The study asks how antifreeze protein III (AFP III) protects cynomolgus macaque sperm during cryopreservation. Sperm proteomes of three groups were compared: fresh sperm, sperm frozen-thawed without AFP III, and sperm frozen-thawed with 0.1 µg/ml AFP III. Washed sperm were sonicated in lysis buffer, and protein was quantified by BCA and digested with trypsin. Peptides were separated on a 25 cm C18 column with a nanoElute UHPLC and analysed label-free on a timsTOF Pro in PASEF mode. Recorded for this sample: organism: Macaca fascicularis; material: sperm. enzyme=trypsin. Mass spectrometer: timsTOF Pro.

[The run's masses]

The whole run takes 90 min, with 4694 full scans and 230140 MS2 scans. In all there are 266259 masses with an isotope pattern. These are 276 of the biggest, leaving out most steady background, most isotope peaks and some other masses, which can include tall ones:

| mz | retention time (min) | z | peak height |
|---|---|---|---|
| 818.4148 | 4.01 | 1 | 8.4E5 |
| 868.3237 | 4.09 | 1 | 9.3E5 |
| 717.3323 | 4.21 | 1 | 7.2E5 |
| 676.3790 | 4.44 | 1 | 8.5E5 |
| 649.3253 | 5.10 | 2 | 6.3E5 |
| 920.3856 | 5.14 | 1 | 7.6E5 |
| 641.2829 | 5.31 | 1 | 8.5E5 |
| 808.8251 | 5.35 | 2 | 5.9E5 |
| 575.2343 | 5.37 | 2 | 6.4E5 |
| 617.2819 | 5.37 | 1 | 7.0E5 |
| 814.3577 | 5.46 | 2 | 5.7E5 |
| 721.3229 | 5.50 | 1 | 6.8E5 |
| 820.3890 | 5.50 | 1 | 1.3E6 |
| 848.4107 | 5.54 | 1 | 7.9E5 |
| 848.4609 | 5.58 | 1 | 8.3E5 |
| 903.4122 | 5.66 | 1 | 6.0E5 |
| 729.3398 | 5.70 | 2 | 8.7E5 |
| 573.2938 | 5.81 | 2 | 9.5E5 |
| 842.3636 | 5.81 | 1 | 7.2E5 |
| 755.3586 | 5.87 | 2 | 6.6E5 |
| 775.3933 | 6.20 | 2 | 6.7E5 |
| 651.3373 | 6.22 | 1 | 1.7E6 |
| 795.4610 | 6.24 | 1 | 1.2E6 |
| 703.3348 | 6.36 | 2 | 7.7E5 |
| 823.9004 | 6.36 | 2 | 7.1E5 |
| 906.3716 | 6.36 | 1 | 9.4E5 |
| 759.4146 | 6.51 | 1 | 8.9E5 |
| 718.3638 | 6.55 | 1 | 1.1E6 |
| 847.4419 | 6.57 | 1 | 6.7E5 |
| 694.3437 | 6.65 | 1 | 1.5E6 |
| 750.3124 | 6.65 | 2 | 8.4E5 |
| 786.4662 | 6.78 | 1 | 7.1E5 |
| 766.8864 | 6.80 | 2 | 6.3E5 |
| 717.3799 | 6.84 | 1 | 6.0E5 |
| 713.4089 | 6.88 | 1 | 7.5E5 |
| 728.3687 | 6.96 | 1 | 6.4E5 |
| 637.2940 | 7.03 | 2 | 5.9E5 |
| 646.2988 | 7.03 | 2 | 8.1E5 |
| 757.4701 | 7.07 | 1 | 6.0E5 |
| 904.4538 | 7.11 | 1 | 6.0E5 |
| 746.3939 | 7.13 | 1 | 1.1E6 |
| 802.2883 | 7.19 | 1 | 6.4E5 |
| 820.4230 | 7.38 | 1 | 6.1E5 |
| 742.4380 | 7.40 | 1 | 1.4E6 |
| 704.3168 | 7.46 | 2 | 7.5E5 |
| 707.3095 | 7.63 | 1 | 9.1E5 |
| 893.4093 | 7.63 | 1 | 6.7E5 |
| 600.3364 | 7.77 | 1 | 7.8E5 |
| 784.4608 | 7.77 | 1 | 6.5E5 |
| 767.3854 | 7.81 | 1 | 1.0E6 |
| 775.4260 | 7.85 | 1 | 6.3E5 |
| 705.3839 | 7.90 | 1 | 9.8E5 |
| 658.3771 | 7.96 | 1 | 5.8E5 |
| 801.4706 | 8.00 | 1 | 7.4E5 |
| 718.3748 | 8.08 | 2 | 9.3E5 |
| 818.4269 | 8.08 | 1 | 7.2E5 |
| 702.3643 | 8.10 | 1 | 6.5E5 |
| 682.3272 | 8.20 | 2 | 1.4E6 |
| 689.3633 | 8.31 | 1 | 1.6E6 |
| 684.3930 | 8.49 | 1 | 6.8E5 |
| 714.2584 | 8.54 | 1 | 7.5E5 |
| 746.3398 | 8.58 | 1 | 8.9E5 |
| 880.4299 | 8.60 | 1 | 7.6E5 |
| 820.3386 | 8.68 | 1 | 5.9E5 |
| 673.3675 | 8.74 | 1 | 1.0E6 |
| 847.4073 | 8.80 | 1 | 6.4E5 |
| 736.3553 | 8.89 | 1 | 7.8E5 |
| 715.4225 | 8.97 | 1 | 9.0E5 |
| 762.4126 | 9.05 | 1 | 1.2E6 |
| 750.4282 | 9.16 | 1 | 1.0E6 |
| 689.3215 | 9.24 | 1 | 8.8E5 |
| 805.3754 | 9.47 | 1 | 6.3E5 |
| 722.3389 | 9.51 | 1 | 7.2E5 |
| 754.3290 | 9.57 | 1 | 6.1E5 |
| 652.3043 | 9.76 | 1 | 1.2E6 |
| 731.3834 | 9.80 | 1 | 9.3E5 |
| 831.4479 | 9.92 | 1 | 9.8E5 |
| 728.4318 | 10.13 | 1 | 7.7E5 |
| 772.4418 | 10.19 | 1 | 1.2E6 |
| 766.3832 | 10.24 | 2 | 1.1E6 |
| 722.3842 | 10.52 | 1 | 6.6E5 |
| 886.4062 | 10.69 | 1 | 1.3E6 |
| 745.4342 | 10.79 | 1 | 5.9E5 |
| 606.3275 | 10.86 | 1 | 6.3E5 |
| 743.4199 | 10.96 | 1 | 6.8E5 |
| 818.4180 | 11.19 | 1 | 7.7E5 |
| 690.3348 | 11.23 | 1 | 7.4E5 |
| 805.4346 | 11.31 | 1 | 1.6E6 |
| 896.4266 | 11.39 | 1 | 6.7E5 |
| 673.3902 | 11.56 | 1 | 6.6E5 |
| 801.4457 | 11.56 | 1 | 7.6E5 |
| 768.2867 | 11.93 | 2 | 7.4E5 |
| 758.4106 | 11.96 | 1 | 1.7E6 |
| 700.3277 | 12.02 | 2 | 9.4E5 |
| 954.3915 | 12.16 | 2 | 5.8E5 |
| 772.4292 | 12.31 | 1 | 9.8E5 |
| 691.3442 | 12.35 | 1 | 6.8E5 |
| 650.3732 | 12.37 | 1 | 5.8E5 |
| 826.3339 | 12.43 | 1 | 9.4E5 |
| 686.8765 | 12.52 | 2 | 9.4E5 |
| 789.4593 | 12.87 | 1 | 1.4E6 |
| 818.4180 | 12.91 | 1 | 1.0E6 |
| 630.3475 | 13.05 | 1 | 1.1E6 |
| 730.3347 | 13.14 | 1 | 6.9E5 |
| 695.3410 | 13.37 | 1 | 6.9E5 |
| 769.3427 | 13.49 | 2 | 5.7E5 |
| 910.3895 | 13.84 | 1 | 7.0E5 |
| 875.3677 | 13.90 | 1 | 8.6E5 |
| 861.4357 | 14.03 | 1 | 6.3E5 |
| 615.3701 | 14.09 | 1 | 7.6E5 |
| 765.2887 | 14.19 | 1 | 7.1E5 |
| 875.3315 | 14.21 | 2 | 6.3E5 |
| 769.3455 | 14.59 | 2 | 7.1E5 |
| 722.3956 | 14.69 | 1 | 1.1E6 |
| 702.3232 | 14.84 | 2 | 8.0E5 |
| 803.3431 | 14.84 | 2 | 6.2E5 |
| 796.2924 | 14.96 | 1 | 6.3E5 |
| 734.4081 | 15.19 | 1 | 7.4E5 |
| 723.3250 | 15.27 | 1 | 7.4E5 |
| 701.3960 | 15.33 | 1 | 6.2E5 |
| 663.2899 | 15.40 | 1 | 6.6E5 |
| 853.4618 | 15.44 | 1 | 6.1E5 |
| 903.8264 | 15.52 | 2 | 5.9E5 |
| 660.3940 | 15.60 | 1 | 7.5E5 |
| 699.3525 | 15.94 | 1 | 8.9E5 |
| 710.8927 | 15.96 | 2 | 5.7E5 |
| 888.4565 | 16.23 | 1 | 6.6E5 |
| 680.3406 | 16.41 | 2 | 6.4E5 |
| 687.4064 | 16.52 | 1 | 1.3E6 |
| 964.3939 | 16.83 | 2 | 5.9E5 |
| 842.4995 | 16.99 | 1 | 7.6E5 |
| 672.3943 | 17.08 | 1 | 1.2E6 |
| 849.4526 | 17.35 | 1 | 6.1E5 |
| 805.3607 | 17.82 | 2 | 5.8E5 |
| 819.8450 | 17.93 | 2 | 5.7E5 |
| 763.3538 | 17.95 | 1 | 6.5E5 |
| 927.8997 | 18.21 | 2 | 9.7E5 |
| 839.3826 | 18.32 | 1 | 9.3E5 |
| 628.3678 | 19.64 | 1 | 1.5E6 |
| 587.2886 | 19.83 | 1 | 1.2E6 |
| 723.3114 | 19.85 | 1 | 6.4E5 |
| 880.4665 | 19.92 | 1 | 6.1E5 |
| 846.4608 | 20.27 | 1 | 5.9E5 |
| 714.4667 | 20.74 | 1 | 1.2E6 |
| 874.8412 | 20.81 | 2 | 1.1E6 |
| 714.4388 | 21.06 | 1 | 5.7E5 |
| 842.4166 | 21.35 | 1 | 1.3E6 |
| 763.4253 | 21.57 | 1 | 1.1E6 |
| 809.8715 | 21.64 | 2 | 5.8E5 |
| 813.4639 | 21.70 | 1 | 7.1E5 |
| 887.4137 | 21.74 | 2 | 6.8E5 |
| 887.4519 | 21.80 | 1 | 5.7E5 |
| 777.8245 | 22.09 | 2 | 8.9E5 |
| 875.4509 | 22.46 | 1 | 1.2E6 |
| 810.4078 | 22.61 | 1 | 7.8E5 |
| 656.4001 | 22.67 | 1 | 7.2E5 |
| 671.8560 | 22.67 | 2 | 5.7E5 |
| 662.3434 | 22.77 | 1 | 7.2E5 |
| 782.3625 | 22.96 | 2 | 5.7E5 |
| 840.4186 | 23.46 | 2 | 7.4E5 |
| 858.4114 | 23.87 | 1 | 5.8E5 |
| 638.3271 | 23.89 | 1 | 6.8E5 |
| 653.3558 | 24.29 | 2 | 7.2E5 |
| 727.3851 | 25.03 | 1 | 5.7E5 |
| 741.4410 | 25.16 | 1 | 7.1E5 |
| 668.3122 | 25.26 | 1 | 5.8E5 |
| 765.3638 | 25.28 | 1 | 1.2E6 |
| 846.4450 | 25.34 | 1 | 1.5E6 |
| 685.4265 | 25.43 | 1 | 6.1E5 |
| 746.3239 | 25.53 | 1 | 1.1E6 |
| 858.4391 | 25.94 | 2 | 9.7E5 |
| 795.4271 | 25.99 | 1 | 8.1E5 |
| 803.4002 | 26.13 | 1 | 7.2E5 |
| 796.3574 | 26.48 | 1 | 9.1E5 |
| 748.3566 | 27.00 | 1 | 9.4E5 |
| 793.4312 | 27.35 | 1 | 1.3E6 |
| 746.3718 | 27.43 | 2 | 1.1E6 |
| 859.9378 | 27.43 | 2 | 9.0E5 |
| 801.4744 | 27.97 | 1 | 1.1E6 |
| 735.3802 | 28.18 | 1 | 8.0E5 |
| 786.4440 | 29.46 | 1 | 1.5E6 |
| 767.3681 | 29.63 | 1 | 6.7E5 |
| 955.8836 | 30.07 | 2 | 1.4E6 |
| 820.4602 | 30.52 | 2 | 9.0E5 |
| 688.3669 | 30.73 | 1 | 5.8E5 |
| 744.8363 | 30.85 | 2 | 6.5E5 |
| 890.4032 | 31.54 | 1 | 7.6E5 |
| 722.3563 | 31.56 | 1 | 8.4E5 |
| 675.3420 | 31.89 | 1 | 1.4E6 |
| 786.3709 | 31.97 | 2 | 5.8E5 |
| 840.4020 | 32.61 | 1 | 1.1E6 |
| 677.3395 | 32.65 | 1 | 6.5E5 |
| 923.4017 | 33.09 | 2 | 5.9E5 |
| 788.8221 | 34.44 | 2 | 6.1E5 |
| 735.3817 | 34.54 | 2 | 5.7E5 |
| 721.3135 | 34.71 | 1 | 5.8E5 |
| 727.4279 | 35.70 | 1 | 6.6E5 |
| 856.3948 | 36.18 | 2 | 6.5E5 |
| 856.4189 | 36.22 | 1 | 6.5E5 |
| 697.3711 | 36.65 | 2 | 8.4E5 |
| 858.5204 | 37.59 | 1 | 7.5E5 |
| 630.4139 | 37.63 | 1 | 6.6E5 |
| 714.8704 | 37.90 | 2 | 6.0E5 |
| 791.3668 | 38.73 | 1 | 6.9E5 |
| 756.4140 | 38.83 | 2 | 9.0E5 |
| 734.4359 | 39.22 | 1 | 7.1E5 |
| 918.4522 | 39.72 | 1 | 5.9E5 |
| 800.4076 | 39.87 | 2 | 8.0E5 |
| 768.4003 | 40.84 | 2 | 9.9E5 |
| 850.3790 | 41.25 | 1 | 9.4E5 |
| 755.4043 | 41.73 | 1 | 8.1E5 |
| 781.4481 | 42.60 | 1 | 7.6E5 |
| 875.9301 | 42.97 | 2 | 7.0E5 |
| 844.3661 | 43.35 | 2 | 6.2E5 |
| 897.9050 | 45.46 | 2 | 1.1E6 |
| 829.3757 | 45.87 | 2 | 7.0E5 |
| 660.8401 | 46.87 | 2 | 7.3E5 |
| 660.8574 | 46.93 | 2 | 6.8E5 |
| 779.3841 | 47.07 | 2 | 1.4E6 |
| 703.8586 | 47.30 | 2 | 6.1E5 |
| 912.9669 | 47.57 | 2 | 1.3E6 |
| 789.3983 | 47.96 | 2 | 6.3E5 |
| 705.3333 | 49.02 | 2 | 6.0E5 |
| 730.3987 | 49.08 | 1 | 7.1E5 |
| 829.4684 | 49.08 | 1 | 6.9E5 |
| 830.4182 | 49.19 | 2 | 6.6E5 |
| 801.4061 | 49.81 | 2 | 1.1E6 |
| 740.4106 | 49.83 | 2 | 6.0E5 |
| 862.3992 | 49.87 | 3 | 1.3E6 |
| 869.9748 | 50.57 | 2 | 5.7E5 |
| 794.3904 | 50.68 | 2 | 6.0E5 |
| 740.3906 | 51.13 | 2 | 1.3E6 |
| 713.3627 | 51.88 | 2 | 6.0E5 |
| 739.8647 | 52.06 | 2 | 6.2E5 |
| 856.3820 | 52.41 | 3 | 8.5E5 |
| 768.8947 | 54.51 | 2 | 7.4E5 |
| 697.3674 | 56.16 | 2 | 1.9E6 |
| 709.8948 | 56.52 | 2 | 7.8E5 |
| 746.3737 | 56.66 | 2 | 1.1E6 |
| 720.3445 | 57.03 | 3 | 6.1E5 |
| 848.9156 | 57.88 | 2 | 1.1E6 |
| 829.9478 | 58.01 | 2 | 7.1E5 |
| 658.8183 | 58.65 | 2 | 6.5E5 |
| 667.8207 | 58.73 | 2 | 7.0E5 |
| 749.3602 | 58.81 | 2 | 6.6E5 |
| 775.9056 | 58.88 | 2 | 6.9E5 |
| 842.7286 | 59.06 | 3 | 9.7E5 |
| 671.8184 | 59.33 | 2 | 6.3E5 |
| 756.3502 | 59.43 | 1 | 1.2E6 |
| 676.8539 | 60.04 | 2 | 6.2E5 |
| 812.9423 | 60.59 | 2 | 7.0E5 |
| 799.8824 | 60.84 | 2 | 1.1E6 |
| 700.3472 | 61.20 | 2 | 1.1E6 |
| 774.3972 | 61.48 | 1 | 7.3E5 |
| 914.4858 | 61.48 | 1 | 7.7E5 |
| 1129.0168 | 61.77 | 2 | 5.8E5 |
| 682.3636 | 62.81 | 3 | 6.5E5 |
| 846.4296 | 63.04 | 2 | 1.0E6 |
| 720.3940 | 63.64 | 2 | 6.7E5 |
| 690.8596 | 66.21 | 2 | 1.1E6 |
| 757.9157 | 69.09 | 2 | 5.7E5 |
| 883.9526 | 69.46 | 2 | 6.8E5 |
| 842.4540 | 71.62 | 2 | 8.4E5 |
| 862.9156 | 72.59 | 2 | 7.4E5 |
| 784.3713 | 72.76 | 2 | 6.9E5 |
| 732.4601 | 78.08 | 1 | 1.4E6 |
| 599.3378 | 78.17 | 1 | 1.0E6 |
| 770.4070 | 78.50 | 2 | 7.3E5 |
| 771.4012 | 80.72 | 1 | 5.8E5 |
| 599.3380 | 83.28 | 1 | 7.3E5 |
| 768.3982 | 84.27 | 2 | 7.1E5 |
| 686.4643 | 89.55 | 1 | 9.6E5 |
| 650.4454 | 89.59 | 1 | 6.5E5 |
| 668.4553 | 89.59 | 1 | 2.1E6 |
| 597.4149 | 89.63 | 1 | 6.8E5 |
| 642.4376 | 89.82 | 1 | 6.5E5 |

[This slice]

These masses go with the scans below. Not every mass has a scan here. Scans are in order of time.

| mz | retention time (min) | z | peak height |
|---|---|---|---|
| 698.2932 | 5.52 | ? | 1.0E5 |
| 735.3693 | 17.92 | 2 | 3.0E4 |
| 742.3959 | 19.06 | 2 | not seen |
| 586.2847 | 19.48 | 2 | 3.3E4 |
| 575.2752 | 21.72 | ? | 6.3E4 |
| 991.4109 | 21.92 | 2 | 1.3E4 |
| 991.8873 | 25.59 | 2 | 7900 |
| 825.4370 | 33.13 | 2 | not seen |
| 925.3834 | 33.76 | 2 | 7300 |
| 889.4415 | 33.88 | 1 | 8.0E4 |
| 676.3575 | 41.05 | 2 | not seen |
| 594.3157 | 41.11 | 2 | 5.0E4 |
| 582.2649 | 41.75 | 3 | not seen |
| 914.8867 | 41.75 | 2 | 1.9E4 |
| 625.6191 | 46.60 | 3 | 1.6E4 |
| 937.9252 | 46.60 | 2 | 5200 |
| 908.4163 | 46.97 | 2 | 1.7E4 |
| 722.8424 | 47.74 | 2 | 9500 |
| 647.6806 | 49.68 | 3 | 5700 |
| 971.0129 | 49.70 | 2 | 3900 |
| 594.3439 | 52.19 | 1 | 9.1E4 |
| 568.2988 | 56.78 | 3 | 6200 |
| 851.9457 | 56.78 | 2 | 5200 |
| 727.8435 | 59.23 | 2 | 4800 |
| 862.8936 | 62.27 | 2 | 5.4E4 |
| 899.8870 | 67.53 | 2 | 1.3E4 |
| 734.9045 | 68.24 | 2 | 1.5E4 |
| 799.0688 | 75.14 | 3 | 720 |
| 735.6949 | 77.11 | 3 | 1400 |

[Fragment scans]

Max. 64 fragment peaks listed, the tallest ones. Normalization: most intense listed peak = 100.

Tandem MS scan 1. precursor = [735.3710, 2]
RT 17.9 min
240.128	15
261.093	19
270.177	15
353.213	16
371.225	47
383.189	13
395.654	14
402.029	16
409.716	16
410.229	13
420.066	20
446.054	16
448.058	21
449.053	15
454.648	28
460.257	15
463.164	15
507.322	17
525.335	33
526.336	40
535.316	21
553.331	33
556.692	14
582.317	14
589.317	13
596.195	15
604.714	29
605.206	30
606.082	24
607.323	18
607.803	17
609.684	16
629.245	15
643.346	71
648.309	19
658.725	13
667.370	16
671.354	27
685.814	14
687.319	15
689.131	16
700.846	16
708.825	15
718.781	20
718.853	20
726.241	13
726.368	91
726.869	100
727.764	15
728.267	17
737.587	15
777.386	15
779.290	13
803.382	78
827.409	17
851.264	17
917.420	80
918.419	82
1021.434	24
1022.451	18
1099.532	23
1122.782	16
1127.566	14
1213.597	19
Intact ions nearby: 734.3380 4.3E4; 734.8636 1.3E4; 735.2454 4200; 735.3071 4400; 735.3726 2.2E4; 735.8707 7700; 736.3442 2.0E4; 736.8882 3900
Peaks accounted for: 353.21 = b3-H2O+; 371.23 = b3+; 525.34 = a5+; 535.32 = b5-H2O+; 553.33 = b5+; 643.35 = y6+; 648.31 = b12++; 667.37 = b6+; 726.37 = precursor-H2O++; 726.87 = precursor-NH3++; 803.38 = y7+; 827.41 = b7+; 917.42 = y8+; 918.42 = y8+ M+1; 1099.53 = y10+
Best hit: EKLS(-18.01)INC(+57.02)PSQGVR, uncertain, 40%

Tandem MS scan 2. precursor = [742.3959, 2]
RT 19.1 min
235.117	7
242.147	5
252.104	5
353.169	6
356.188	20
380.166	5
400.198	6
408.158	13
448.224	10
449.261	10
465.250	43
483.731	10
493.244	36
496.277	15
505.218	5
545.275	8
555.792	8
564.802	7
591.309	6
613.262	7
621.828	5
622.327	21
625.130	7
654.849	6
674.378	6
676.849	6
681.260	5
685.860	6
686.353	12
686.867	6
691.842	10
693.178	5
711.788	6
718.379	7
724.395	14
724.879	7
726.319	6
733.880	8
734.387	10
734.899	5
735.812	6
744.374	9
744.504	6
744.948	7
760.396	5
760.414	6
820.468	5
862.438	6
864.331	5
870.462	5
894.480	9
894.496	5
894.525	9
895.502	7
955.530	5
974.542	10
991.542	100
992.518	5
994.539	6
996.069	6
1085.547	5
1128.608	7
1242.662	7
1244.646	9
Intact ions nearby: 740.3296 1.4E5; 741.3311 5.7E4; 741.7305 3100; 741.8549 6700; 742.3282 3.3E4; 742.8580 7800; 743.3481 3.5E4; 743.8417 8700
Peaks accounted for: 235.12 = internal HP; 242.15 = b2+; 356.19 = b3+; 380.17 = internal QNH; 465.25 = a4+; 493.24 = b4+; 496.28 = y9++; 555.79 = y10-H2O++; 564.80 = y10++; 621.83 = y11++; 676.85 = y12-H2O++; 685.86 = y12++; 724.40 = y6+; 733.88 = precursor-NH3++; 734.39 = precursor-NH3++ M+1; 760.41 = b7+; 820.47 = y7-NH3+; 894.50 = y8+; 974.54 = y9-NH3+; 991.54 = y9+; 1128.61 = y10+; 1242.66 = y11+
Best hit: IQNHPGLTSYVVR, secure, 99%

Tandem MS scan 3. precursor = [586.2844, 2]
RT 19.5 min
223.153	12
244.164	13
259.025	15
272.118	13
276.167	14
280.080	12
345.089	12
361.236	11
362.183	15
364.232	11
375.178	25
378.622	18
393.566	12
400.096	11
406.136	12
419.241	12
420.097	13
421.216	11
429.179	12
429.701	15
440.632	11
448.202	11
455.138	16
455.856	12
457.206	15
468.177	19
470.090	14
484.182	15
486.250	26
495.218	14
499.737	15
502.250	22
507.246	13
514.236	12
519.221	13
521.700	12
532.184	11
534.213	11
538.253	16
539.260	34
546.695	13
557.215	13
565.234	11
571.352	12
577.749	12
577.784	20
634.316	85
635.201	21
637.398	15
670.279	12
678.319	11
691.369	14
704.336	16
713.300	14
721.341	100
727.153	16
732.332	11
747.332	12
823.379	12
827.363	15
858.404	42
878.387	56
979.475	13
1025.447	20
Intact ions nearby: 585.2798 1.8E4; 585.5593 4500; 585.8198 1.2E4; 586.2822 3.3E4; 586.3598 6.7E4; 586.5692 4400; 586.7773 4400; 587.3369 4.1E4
Peaks accounted for: 276.17 = y2-H2O+; 375.18 = b7++; 429.70 = y7++; 486.25 = y8++; 538.25 = b5+; 577.78 = precursor-NH3++; 634.32 = y5+; 721.34 = y6+; 732.33 = b7-NH3+; 858.40 = y7+; 878.39 = b8+; 1025.45 = b9+
Best hit: AELHSPNEFK, secure, 99%

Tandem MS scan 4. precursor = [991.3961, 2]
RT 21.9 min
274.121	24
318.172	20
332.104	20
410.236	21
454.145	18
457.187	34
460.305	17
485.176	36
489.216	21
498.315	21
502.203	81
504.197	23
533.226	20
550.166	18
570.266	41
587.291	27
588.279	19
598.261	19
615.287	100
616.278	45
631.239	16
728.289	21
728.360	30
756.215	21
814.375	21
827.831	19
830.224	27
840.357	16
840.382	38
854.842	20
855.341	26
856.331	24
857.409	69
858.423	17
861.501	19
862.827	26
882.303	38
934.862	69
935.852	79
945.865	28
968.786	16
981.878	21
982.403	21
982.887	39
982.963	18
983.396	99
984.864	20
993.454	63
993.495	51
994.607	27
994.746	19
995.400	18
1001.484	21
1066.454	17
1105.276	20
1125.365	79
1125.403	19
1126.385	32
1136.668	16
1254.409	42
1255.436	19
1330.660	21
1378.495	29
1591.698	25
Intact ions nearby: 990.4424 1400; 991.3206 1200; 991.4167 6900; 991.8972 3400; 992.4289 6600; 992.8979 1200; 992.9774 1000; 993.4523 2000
Peaks accounted for: 274.12 = b2+; 318.17 = y3+; 485.18 = b5-NH3+; 502.20 = b5+; 587.29 = a6+; 598.26 = b6-NH3+; 615.29 = b6+; 728.36 = b7+; 840.38 = b8-NH3+; 854.84 = y16++; 855.34 = y16++ M+1; 857.41 = b8+; 882.30 = y7+; 934.86 = y17++; 982.40 = precursor-H2O++; 982.89 = precursor-NH3++; 1125.40 = y10+; 1254.41 = y11+
Best hit: IC(+57.02)GNGLLEGGEEC(+57.02)DC(+57.02)GNK, probable, 90%

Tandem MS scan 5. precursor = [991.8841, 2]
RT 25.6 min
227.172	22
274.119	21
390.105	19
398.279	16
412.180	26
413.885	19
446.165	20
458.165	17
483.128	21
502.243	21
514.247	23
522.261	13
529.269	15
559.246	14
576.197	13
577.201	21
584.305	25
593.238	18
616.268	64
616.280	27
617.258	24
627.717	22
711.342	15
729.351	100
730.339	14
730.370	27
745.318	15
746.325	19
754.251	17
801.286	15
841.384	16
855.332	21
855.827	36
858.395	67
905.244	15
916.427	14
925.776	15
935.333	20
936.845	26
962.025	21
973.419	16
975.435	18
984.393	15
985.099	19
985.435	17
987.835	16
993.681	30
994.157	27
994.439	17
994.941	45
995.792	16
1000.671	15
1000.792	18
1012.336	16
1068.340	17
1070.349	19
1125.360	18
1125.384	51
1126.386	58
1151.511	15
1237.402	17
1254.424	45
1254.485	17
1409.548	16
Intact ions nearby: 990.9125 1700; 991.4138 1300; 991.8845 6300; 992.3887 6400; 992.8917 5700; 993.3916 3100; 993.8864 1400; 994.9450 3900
Peaks accounted for: 274.12 = b2+; 390.11 = internal C(+57.02)GN(+0.98)G; 446.17 = b4+; 576.20 = y5-NH3+; 593.24 = y5+; 616.28 = b6+; 627.72 = y11++; 711.34 = b7-H2O+; 729.35 = b7+; 855.33 = y16++; 855.83 = y16++ M+1; 858.40 = b8+; 935.33 = y17++; 1125.38 = y10+; 1126.39 = y10+ M+1; 1237.40 = y11-NH3+; 1254.42 = y11+
Best hit: IC(+57.02)GN(+0.98)GLLEGGEEC(+57.02)DC(+57.02)GNK, uncertain, 45%

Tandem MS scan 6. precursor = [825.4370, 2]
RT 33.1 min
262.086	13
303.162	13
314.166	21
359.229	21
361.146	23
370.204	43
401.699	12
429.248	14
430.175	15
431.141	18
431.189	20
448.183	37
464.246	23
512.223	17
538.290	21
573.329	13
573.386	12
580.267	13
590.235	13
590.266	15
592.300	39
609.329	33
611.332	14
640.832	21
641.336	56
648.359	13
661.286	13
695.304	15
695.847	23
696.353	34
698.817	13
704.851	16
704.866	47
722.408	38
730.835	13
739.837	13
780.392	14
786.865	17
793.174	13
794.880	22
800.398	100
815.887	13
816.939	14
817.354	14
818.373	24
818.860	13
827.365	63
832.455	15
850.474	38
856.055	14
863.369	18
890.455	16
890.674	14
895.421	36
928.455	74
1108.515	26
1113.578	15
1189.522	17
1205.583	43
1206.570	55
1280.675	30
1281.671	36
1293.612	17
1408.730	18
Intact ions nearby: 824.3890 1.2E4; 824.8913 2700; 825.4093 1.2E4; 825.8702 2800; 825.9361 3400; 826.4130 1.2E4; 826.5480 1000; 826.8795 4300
Peaks accounted for: 370.20 = b3+; 538.29 = b5+; 590.27 = y5+; 592.30 = b6-NH3+; 609.33 = b6+; 640.83 = y12++; 695.85 = y13-H2O++; 696.35 = y13-NH3++; 704.87 = y13++; 722.41 = b7+; 800.40 = y7+; 816.94 = precursor-NH3++; 832.46 = b8-H2O+; 850.47 = b8+; 928.46 = y8+; 1280.68 = y12+; 1281.67 = y12+ M+1; 1408.73 = y13+
Best hit: LQQPAALQPLASC(+57.02)PR, secure, 99%

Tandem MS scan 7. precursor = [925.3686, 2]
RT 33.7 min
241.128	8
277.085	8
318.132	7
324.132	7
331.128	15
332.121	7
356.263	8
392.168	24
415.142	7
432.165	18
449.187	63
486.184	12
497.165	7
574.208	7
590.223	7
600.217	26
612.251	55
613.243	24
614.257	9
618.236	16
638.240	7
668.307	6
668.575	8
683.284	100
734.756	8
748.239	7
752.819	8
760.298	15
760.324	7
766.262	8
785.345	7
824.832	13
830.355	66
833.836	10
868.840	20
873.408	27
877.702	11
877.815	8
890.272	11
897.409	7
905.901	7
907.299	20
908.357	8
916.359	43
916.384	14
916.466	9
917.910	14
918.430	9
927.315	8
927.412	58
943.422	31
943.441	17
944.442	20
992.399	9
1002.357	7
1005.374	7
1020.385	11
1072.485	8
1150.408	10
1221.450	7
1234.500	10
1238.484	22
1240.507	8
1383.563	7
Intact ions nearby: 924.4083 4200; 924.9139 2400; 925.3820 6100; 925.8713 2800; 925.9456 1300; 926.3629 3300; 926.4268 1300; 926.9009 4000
Peaks accounted for: 331.13 = b3+; 392.17 = y3+; 415.14 = b4-NH3+; 432.17 = b4+; 449.19 = y4+; 600.22 = b6-H2O+; 612.25 = y5+; 618.24 = b6+; 683.28 = y6+; 760.32 = y13++; 824.83 = y14++; 830.36 = y7+; 890.27 = b8-NH3+; 907.30 = b8+; 916.38 = precursor-H2O++; 943.44 = y8+; 1002.36 = b9-H2O+; 1020.39 = b9+; 1072.49 = y9+; 1150.41 = b10-NH3+; 1221.45 = b11-NH3+; 1238.48 = b11+; 1383.56 = b12-H2O+
Best hit: NSETGEC(+57.02)ELFAYGGC(+57.02)R, secure, 99%

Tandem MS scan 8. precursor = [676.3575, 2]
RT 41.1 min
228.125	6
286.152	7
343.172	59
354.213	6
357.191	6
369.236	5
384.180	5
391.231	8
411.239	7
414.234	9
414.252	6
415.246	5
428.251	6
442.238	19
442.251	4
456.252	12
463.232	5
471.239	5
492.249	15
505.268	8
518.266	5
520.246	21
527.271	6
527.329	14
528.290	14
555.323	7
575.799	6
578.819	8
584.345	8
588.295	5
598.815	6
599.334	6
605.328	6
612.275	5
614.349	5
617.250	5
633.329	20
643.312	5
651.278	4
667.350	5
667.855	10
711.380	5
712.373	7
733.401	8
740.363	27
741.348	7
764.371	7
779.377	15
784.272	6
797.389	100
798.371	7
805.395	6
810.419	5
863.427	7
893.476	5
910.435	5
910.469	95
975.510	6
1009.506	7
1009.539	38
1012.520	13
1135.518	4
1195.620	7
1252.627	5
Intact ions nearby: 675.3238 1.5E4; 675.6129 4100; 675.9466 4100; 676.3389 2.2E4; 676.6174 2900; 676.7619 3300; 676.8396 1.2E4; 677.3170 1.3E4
Peaks accounted for: 286.15 = internal WV; 343.17 = b3+; 391.23 = y3+; 442.24 = b4+; 456.25 = internal GWVL; 505.27 = y9++; 527.33 = a5+; 528.29 = y4+; 555.32 = b5+; 643.31 = y5+; 667.35 = precursor-H2O++; 740.36 = y6+; 779.38 = y7-H2O+; 797.39 = y7+; 910.47 = y8+; 1009.54 = y9+; 1195.62 = y10+; 1252.63 = y11+
Best hit: VGWVLGPDHIMK, secure, 99%

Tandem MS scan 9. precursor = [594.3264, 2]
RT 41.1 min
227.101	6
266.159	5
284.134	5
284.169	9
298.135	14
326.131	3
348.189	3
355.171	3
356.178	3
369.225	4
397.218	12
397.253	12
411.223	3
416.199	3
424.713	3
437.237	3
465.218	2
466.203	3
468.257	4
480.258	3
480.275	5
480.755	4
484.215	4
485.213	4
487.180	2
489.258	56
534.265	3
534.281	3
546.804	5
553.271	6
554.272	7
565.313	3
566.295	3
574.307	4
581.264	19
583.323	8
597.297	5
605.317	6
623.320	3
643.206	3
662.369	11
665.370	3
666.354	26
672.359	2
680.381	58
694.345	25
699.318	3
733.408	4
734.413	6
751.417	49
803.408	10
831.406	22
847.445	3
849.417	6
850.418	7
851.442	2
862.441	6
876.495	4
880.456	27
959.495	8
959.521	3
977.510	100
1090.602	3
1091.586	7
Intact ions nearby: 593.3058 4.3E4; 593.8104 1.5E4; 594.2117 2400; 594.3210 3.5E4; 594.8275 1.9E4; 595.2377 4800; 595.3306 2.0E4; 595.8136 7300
Peaks accounted for: 227.10 = internal PE; 266.16 = y2-H2O+; 284.13 = internal PW; 284.17 = y2+; 298.14 = internal PEA; 355.17 = internal APW; 397.22 = internal PWI; 397.25 = y3+; 411.22 = internal LPEA; 437.24 = b4+; 468.26 = internal APWI; 480.26 = y8-H2O++; 484.22 = internal EAPW; 489.26 = y8++; 566.30 = y4-NH3+; 581.26 = internal PEAPW; 583.32 = y4+; 605.32 = b6+; 680.38 = y5+; 694.35 = internal PEAPWI; 751.42 = y6+; 862.44 = y7-H2O+; 880.46 = y7+; 959.50 = y8-H2O+; 977.51 = y8+; 1090.60 = y9+
Best hit: PLPEAPWIHK, secure, 99%

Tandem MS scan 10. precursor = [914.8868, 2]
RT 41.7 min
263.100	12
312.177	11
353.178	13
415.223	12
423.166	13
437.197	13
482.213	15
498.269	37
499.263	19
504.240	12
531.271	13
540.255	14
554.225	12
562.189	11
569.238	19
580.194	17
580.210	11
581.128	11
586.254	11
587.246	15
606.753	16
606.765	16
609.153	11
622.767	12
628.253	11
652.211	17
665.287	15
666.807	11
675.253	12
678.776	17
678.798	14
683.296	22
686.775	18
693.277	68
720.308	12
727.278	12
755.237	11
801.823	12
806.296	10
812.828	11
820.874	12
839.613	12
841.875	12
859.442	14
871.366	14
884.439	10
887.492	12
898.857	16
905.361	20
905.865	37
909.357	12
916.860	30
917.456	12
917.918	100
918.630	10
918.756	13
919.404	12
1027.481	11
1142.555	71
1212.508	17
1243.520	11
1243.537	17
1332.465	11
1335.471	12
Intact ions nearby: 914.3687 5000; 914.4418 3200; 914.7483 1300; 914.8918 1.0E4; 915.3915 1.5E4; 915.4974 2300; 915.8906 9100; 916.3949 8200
Peaks accounted for: 312.18 = y2+; 569.24 = b5-NH3+; 586.25 = b5+; 683.30 = y5+; 1243.54 = b11+
Best hit: (-17.03)-QQFQAPVC(+57.02)GFPC(+57.02)NHR, probable, 90%

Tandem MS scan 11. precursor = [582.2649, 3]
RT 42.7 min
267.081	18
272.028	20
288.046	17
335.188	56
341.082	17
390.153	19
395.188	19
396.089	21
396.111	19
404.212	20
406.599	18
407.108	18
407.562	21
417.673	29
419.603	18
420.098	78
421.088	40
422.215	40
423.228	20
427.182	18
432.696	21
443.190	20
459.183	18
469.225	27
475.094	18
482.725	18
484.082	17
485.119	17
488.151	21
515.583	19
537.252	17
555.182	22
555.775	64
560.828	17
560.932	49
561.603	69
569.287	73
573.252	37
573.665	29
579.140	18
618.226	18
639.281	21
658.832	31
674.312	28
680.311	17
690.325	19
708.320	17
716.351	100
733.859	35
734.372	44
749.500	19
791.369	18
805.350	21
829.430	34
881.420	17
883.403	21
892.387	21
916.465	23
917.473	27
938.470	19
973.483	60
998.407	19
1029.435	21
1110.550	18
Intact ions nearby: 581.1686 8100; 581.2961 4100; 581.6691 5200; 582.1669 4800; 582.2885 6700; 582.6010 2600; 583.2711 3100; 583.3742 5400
Peaks accounted for: 335.19 = y3+; 404.21 = y4-H2O+; 422.22 = y4+; 443.19 = b4-CH4SO+; 555.78 = y10++; 560.93 = precursor-CH4SO+++; 569.29 = y5+; 716.35 = y6+; 733.86 = y13++; 829.43 = y7+; 916.47 = y8+; 973.48 = y9+; 1029.44 = b9+; 1110.55 = y10+
Best hit: MM(+15.99)DLQHGSLFFSTSK, uncertain, 50% / M(+15.99)MDLQHGSLFFSTSK, uncertain, 45%
Localization is not certain.

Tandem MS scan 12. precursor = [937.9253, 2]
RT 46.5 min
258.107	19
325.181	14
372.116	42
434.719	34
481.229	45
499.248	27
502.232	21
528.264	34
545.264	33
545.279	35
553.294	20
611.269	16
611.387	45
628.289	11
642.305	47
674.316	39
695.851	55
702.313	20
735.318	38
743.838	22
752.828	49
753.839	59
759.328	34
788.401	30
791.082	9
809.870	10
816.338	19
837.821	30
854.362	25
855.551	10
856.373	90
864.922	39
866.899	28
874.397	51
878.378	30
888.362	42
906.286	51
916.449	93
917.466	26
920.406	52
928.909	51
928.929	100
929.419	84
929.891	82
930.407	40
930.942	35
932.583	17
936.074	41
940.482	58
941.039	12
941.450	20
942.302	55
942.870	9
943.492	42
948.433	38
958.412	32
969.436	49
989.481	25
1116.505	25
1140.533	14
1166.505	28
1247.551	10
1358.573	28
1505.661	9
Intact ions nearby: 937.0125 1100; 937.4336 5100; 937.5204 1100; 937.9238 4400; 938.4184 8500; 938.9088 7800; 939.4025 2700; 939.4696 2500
Peaks accounted for: 258.11 = b2+; 481.23 = b4-H2O+; 499.25 = b4+; 502.23 = internal IQEM; 545.28 = y4+; 611.27 = b5-NH3+; 628.29 = b5+; 674.32 = y5+; 743.84 = y12-H2O++; 752.83 = y12++; 759.33 = b6+; 856.37 = b14-NH3++; 888.36 = b7+; 916.45 = y7+; 928.93 = precursor-H2O++; 929.42 = precursor-NH3++; 1116.51 = y9+; 1247.55 = y10+; 1358.57 = y11-H2O+
Best hit: EQIQEMEAELENFHK, secure, 99%

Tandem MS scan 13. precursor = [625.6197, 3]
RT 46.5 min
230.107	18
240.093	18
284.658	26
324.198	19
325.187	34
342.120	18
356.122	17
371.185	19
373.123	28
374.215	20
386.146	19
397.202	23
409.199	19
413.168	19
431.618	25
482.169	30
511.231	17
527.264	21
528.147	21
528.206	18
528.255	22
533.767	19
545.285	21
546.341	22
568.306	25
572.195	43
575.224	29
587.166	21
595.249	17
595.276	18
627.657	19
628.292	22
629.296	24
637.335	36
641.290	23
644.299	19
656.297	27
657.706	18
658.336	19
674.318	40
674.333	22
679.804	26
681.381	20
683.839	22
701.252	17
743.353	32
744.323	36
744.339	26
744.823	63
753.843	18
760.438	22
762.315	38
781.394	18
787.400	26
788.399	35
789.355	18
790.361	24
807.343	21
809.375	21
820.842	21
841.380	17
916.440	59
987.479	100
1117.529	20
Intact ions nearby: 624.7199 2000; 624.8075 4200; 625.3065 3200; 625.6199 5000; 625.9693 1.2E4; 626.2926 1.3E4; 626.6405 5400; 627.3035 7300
The same neutral mass as scan 12, in a different charge state and at about the same time. Shared peaks include scan 12's b5+, y4+ and y7+.
Peaks accounted for: 230.11 = a2+; 240.09 = b2-H2O+; 371.19 = b3+; 527.26 = y4-H2O+; 528.26 = y4-NH3+; 545.29 = y4+; 628.29 = b5+; 656.30 = y5-H2O+; 674.33 = y5+; 679.80 = y11-H2O++; 744.32 = y12-NH3++; 744.82 = y12-NH3++ M+1; 787.40 = y6+; 809.38 = y13++; 916.44 = y7+; 987.48 = y8+
Best hit: EQIQEMEAELENFHK, secure, 99%

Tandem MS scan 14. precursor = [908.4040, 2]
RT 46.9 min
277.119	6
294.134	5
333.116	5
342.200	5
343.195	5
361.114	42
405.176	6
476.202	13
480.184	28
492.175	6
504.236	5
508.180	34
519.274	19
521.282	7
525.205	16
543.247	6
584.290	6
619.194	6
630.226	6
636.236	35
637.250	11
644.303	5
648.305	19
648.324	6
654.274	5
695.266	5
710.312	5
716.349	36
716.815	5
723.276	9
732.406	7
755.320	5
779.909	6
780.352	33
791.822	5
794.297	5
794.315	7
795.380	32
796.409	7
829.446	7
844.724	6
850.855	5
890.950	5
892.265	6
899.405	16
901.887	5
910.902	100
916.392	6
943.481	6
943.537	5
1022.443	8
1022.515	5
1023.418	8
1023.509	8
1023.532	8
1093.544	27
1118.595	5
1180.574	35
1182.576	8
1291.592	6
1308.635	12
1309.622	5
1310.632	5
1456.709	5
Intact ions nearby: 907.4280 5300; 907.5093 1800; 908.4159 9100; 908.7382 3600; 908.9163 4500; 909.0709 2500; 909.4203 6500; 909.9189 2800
Peaks accounted for: 333.12 = a3+; 361.11 = b3+; 405.18 = internal EFQ; 480.18 = a4+; 508.18 = b4+; 519.27 = y5+; 636.24 = b5+; 648.32 = y6+; 723.28 = b6+; 794.32 = b7+; 795.38 = y7+; 899.41 = precursor-H2O++; 1022.52 = y9+; 1093.54 = y10+; 1180.57 = y11+; 1291.59 = y12-NH3+; 1308.64 = y12+
Best hit: C(+57.02)AEFQSANLFEGSDLK, secure, 99%

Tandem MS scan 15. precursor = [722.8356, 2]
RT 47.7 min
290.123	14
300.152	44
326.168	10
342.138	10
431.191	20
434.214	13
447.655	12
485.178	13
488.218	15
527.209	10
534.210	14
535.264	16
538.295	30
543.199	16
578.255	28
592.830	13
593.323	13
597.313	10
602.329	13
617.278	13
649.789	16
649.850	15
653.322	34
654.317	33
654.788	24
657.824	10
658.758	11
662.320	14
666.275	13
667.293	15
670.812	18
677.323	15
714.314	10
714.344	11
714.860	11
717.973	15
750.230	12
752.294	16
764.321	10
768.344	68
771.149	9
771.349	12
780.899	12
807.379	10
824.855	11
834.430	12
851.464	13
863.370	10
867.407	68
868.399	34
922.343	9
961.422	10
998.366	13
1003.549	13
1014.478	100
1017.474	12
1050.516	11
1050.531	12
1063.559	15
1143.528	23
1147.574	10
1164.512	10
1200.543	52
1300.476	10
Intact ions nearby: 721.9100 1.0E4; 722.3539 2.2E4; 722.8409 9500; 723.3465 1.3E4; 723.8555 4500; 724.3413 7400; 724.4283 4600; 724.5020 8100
Peaks accounted for: 300.15 = internal LGE; 431.19 = b4+; 434.21 = y7++; 538.30 = y4+; 578.26 = b5+; 653.32 = y5+; 677.32 = b6+; 714.31 = precursor-NH3++; 768.34 = y6+; 867.41 = y7+; 1014.48 = y8+; 1143.53 = y9+; 1200.54 = y10+
Best hit: MLGEFVDDYTVR, secure, 99%

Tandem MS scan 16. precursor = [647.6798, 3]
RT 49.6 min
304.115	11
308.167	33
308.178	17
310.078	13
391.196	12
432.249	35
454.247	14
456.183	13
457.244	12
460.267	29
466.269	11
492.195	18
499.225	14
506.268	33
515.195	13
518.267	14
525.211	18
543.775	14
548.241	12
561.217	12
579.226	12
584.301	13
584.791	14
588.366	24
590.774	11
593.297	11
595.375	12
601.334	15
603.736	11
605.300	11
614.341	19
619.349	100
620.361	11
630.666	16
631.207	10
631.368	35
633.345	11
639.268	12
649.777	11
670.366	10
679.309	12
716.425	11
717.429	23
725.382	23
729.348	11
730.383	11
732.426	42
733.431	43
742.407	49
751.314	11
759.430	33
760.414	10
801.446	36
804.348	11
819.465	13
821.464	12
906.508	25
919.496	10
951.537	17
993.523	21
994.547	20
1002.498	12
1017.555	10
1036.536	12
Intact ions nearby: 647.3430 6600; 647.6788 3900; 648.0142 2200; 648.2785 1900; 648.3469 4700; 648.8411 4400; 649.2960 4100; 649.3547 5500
Peaks accounted for: 308.17 = b3+; 460.27 = y4+; 506.27 = b5+; 518.27 = b10++; 601.33 = b6-H2O+; 605.30 = y10++; 614.34 = y5-NH3+; 619.35 = b6+; 631.37 = y5+; 732.43 = b7+; 742.41 = y6-NH3+; 759.43 = y6+; 760.41 = y13-NH3++; 801.45 = b8-H2O+; 819.47 = b8+; 906.51 = y7+; 993.52 = y8+; 1017.56 = b10-H2O+
Best hit: GIHPTIISESFQK(+43.01)ALEK, probable, 85%

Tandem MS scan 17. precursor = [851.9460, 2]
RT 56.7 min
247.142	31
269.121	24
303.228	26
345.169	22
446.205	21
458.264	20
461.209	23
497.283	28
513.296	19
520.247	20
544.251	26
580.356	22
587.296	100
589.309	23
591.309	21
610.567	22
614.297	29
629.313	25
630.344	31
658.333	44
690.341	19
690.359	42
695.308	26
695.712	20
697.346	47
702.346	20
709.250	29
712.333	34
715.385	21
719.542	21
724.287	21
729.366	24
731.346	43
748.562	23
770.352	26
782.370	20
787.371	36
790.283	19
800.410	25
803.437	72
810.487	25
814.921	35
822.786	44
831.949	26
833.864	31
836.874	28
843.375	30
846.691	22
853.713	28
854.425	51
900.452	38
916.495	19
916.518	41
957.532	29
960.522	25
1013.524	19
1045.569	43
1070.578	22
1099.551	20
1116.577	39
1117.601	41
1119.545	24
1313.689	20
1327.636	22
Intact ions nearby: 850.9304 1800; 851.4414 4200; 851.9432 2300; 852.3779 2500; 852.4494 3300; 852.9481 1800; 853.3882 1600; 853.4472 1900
Peaks accounted for: 345.17 = b3+; 513.30 = y5-NH3+; 587.30 = b5+; 658.33 = b6+; 690.36 = y6+; 729.37 = b13++; 770.35 = b7-NH3+; 787.37 = b7+; 803.44 = y7+; 900.45 = b8+; 916.52 = y8+; 1013.52 = b9+; 1045.57 = y9+; 1099.55 = y10-NH3+; 1116.58 = y10+
Best hit: SKEEIAEILC(+57.02)NIGVK, probable, 90%

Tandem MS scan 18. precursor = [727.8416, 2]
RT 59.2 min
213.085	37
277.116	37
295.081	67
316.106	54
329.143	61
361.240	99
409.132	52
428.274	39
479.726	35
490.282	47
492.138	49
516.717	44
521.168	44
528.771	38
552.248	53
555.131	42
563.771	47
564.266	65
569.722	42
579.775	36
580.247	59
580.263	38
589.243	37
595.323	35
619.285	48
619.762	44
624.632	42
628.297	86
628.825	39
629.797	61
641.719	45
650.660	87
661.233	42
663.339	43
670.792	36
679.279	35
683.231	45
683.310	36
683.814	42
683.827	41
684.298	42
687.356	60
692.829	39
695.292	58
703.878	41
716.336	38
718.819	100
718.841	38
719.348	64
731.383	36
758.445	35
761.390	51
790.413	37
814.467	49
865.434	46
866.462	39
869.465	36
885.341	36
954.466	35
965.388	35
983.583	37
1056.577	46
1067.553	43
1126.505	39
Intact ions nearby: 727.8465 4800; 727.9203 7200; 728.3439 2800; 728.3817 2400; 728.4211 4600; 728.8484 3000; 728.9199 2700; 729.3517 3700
Peaks accounted for: 329.14 = b3+; 361.24 = y3+; 490.28 = y4+; 552.25 = a6+; 563.77 = y11++; 580.25 = b6+; 589.24 = b12-H2O++; 619.29 = y12-H2O++; 628.30 = y12++; 683.31 = y13-H2O++; 683.81 = y13-NH3++; 718.84 = precursor-H2O++; 719.35 = precursor-H2O++ M+1; 761.39 = y7+; 965.39 = b10+
Best hit: AQEGGHNDGVETIK, uncertain, 50%

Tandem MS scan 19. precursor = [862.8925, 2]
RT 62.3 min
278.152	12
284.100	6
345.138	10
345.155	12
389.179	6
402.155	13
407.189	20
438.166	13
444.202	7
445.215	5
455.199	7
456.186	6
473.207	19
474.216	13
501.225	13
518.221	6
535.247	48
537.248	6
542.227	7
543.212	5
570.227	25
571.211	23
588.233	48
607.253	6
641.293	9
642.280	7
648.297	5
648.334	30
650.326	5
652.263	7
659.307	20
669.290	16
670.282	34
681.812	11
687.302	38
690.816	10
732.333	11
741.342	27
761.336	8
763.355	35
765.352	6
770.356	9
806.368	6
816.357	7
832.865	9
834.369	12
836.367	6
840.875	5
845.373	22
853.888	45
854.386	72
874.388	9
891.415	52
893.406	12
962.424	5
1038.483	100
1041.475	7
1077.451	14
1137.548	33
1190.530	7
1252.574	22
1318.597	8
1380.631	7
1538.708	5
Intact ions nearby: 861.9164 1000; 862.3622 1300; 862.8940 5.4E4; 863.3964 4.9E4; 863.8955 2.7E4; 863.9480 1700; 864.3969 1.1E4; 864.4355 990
Peaks accounted for: 278.15 = y2+; 345.14 = internal TQD; 345.16 = b3+; 389.18 = y3-H2O+; 402.16 = internal GTQD; 407.19 = y3+; 444.20 = internal TQDV; 445.22 = a4+; 455.20 = b4-H2O+; 456.19 = b4-NH3+; 473.21 = b4+; 518.22 = y4-NH3+; 535.25 = y4+; 570.23 = b5-H2O+; 571.21 = b5-NH3+; 588.23 = b5+; 648.33 = y5+; 659.31 = a6+; 669.29 = b6-H2O+; 670.28 = b6-NH3+; 681.81 = y11-H2O++; 687.30 = b6+; 690.82 = y11++; 732.33 = y12-H2O++; 741.34 = y12++; 761.34 = y13-NH3++; 763.36 = y6+; 816.36 = b7-H2O+; 834.37 = b7+; 853.89 = precursor-H2O++; 854.39 = precursor-NH3++; 874.39 = y7-NH3+; 891.42 = y7+; 962.42 = b8+; 1038.48 = y8+; 1077.45 = b9+; 1137.55 = y9+; 1190.53 = b10+; 1252.57 = y10+; 1318.60 = b11+; 1380.63 = y11+; 1538.71 = y13+
Best hit: WGTQDVFQDIQEMK, secure, 99%

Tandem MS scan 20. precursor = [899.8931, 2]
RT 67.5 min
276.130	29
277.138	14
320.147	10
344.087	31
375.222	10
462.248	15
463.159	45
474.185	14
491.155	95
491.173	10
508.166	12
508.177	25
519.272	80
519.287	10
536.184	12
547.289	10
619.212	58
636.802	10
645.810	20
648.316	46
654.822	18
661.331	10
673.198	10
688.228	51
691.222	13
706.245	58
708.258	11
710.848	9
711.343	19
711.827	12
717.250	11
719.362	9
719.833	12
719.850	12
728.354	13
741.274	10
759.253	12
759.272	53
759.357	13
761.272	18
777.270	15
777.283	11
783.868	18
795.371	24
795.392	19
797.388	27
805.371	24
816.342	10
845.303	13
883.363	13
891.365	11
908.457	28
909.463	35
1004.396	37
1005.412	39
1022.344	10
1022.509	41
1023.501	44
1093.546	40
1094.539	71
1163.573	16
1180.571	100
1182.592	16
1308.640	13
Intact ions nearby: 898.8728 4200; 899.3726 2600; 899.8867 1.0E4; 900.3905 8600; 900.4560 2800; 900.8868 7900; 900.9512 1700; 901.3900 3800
Against scan 14, the neutral mass is about 17.02 Da lighter. The peaks in common include that scan's y5+, y6+, y7+, y9+, y10+, y11+ and y12+. Shifted by that mass: scan 14's b3+ to 344.09, b4+ to 491.16, b5+ to 619.21, b6+ to 706.25, b7+ to 777.28.
Peaks accounted for: 276.13 = internal FQ; 344.09 = b3+; 375.22 = y3+; 462.25 = y4+; 463.16 = a4+; 491.16 = b4+; 519.27 = y5+; 619.21 = b5+; 645.81 = y12-H2O++; 648.32 = y6+; 654.82 = y12++; 688.23 = b6-H2O+; 706.25 = b6+; 719.36 = y13-H2O++; 719.85 = y13-NH3++; 728.35 = y13++; 759.27 = b7-H2O+; 777.28 = b7+; 783.87 = y14-H2O++; 795.39 = y7+; 891.37 = precursor-NH3++; 908.46 = y8+; 1004.40 = b9+; 1022.51 = y9+; 1093.55 = y10+; 1180.57 = y11+; 1308.64 = y12+
Best hit: C(+39.99)AEFQSANLFEGSDLK, favoured, 70%

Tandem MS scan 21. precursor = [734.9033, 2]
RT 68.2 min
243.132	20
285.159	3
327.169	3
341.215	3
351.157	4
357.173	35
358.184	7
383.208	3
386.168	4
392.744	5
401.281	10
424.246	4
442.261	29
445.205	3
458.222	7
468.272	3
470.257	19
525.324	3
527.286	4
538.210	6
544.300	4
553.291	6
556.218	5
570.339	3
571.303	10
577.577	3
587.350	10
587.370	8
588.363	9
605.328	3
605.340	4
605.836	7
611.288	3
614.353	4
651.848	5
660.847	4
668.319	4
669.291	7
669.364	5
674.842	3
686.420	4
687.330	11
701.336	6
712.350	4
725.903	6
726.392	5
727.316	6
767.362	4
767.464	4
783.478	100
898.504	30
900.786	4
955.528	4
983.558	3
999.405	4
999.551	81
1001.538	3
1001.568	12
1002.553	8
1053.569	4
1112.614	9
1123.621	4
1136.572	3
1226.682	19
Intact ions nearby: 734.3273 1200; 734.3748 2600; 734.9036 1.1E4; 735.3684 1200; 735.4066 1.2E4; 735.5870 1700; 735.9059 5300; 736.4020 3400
Peaks accounted for: 243.13 = b2+; 357.17 = b3+; 401.28 = y3+; 442.26 = a4+; 458.22 = internal ENIT; 470.26 = b4+; 553.29 = b5-H2O+; 570.34 = y4-NH3+; 571.30 = b5+; 605.33 = y10-NH3++; 668.32 = b6-H2O+; 669.36 = y11-H2O++; 686.42 = y5+; 725.90 = precursor-H2O++; 726.39 = precursor-NH3++; 783.48 = y6+; 898.50 = y7+; 999.55 = y8+; 1226.68 = y10+
Best hit: LENITDPVWLLR, secure, 99%

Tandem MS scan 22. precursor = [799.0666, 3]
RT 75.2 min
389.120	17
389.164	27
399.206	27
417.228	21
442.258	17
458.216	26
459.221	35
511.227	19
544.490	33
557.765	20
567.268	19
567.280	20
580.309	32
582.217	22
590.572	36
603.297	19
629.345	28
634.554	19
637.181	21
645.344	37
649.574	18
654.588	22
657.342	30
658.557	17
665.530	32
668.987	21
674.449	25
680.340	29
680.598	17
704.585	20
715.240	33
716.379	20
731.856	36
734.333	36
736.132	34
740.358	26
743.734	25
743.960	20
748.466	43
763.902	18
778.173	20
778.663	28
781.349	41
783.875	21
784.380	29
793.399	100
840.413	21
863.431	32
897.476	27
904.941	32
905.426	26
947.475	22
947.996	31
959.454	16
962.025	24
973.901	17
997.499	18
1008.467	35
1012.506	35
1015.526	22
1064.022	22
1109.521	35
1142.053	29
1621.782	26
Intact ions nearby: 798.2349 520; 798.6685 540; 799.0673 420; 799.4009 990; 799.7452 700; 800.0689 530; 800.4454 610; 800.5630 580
Peaks accounted for: 389.16 = internal SATE; 399.21 = y3+; 603.30 = b6+; 645.34 = y5+; 716.38 = b7+; 731.86 = y12-NH3++; 740.36 = y12++; 783.88 = y13++; 784.38 = y13++ M+1; 793.40 = precursor-NH3+++; 840.41 = y14++; 947.48 = y16++; 1008.47 = y8+; 1109.52 = y9+
Best hit: ISATETILSQELTDFTFVSHR, probable, 90%

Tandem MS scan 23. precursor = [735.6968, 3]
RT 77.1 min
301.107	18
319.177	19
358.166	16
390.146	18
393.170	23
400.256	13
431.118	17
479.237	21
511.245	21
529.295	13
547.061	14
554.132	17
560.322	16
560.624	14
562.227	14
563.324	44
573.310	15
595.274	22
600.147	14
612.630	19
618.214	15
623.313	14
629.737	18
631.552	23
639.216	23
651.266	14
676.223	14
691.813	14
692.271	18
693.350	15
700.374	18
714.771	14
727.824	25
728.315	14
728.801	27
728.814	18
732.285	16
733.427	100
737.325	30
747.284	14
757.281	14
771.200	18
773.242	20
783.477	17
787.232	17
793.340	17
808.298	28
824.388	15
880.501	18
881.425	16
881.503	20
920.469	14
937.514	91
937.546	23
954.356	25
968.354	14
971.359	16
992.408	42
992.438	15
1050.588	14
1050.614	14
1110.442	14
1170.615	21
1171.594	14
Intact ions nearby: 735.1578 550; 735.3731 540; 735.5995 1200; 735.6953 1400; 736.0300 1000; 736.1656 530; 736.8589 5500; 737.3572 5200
Peaks accounted for: 563.32 = y4+; 693.35 = y12++; 733.43 = y6+; 880.50 = y7+; 881.50 = y7+ M+1; 920.47 = y16-H2O++; 937.51 = y8+; 992.44 = b9+; 1050.61 = y9+
Best hit: AIYENTQDGYIGFGLFQIR, probable, 90%

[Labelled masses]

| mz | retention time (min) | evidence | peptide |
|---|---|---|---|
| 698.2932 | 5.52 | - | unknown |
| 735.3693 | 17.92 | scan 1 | EKLS(-18.01)INC(+57.02)PSQGVR (only a guess) |
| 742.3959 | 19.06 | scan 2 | IQNHPGLTSYVVR |
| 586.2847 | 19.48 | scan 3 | AELHSPNEFK |
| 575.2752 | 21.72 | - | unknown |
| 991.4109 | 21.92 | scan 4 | IC(+57.02)GNGLLEGGEEC(+57.02)DC(+57.02)GNK |
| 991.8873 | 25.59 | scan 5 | IC(+57.02)GN(+0.98)GLLEGGEEC(+57.02)DC(+57.02)GNK (only a guess) |
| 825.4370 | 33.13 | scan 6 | LQQPAALQPLASC(+57.02)PR |
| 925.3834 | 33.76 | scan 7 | NSETGEC(+57.02)ELFAYGGC(+57.02)R |
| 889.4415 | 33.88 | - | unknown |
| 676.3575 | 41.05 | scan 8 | VGWVLGPDHIMK |
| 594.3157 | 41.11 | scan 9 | PLPEAPWIHK |
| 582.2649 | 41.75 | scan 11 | MM(+15.99)DLQHGSLFFSTSK (site uncertain) |
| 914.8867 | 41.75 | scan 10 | (-17.03)-QQFQAPVC(+57.02)GFPC(+57.02)NHR |
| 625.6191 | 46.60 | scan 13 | EQIQEMEAELENFHK |
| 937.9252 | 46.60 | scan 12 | EQIQEMEAELENFHK |
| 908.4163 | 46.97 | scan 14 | C(+57.02)AEFQSANLFEGSDLK |
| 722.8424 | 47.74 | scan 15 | MLGEFVDDYTVR |
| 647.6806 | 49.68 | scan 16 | GIHPTIISESFQK(+43.01)ALEK |
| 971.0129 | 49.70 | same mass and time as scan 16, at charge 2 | GIHPTIISESFQK(+43.01)ALEK |
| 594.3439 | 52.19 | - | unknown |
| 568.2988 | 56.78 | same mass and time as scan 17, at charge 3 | SKEEIAEILC(+57.02)NIGVK |
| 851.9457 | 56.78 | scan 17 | SKEEIAEILC(+57.02)NIGVK |
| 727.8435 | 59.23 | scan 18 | AQEGGHNDGVETIK (uncertain) |
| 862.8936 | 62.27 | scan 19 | WGTQDVFQDIQEMK |
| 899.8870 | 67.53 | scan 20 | C(+39.99)AEFQSANLFEGSDLK (uncertain) |
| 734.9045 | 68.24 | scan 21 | LENITDPVWLLR |
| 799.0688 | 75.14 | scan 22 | ISATETILSQELTDFTFVSHR |
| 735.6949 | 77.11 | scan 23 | AIYENTQDGYIGFGLFQIR |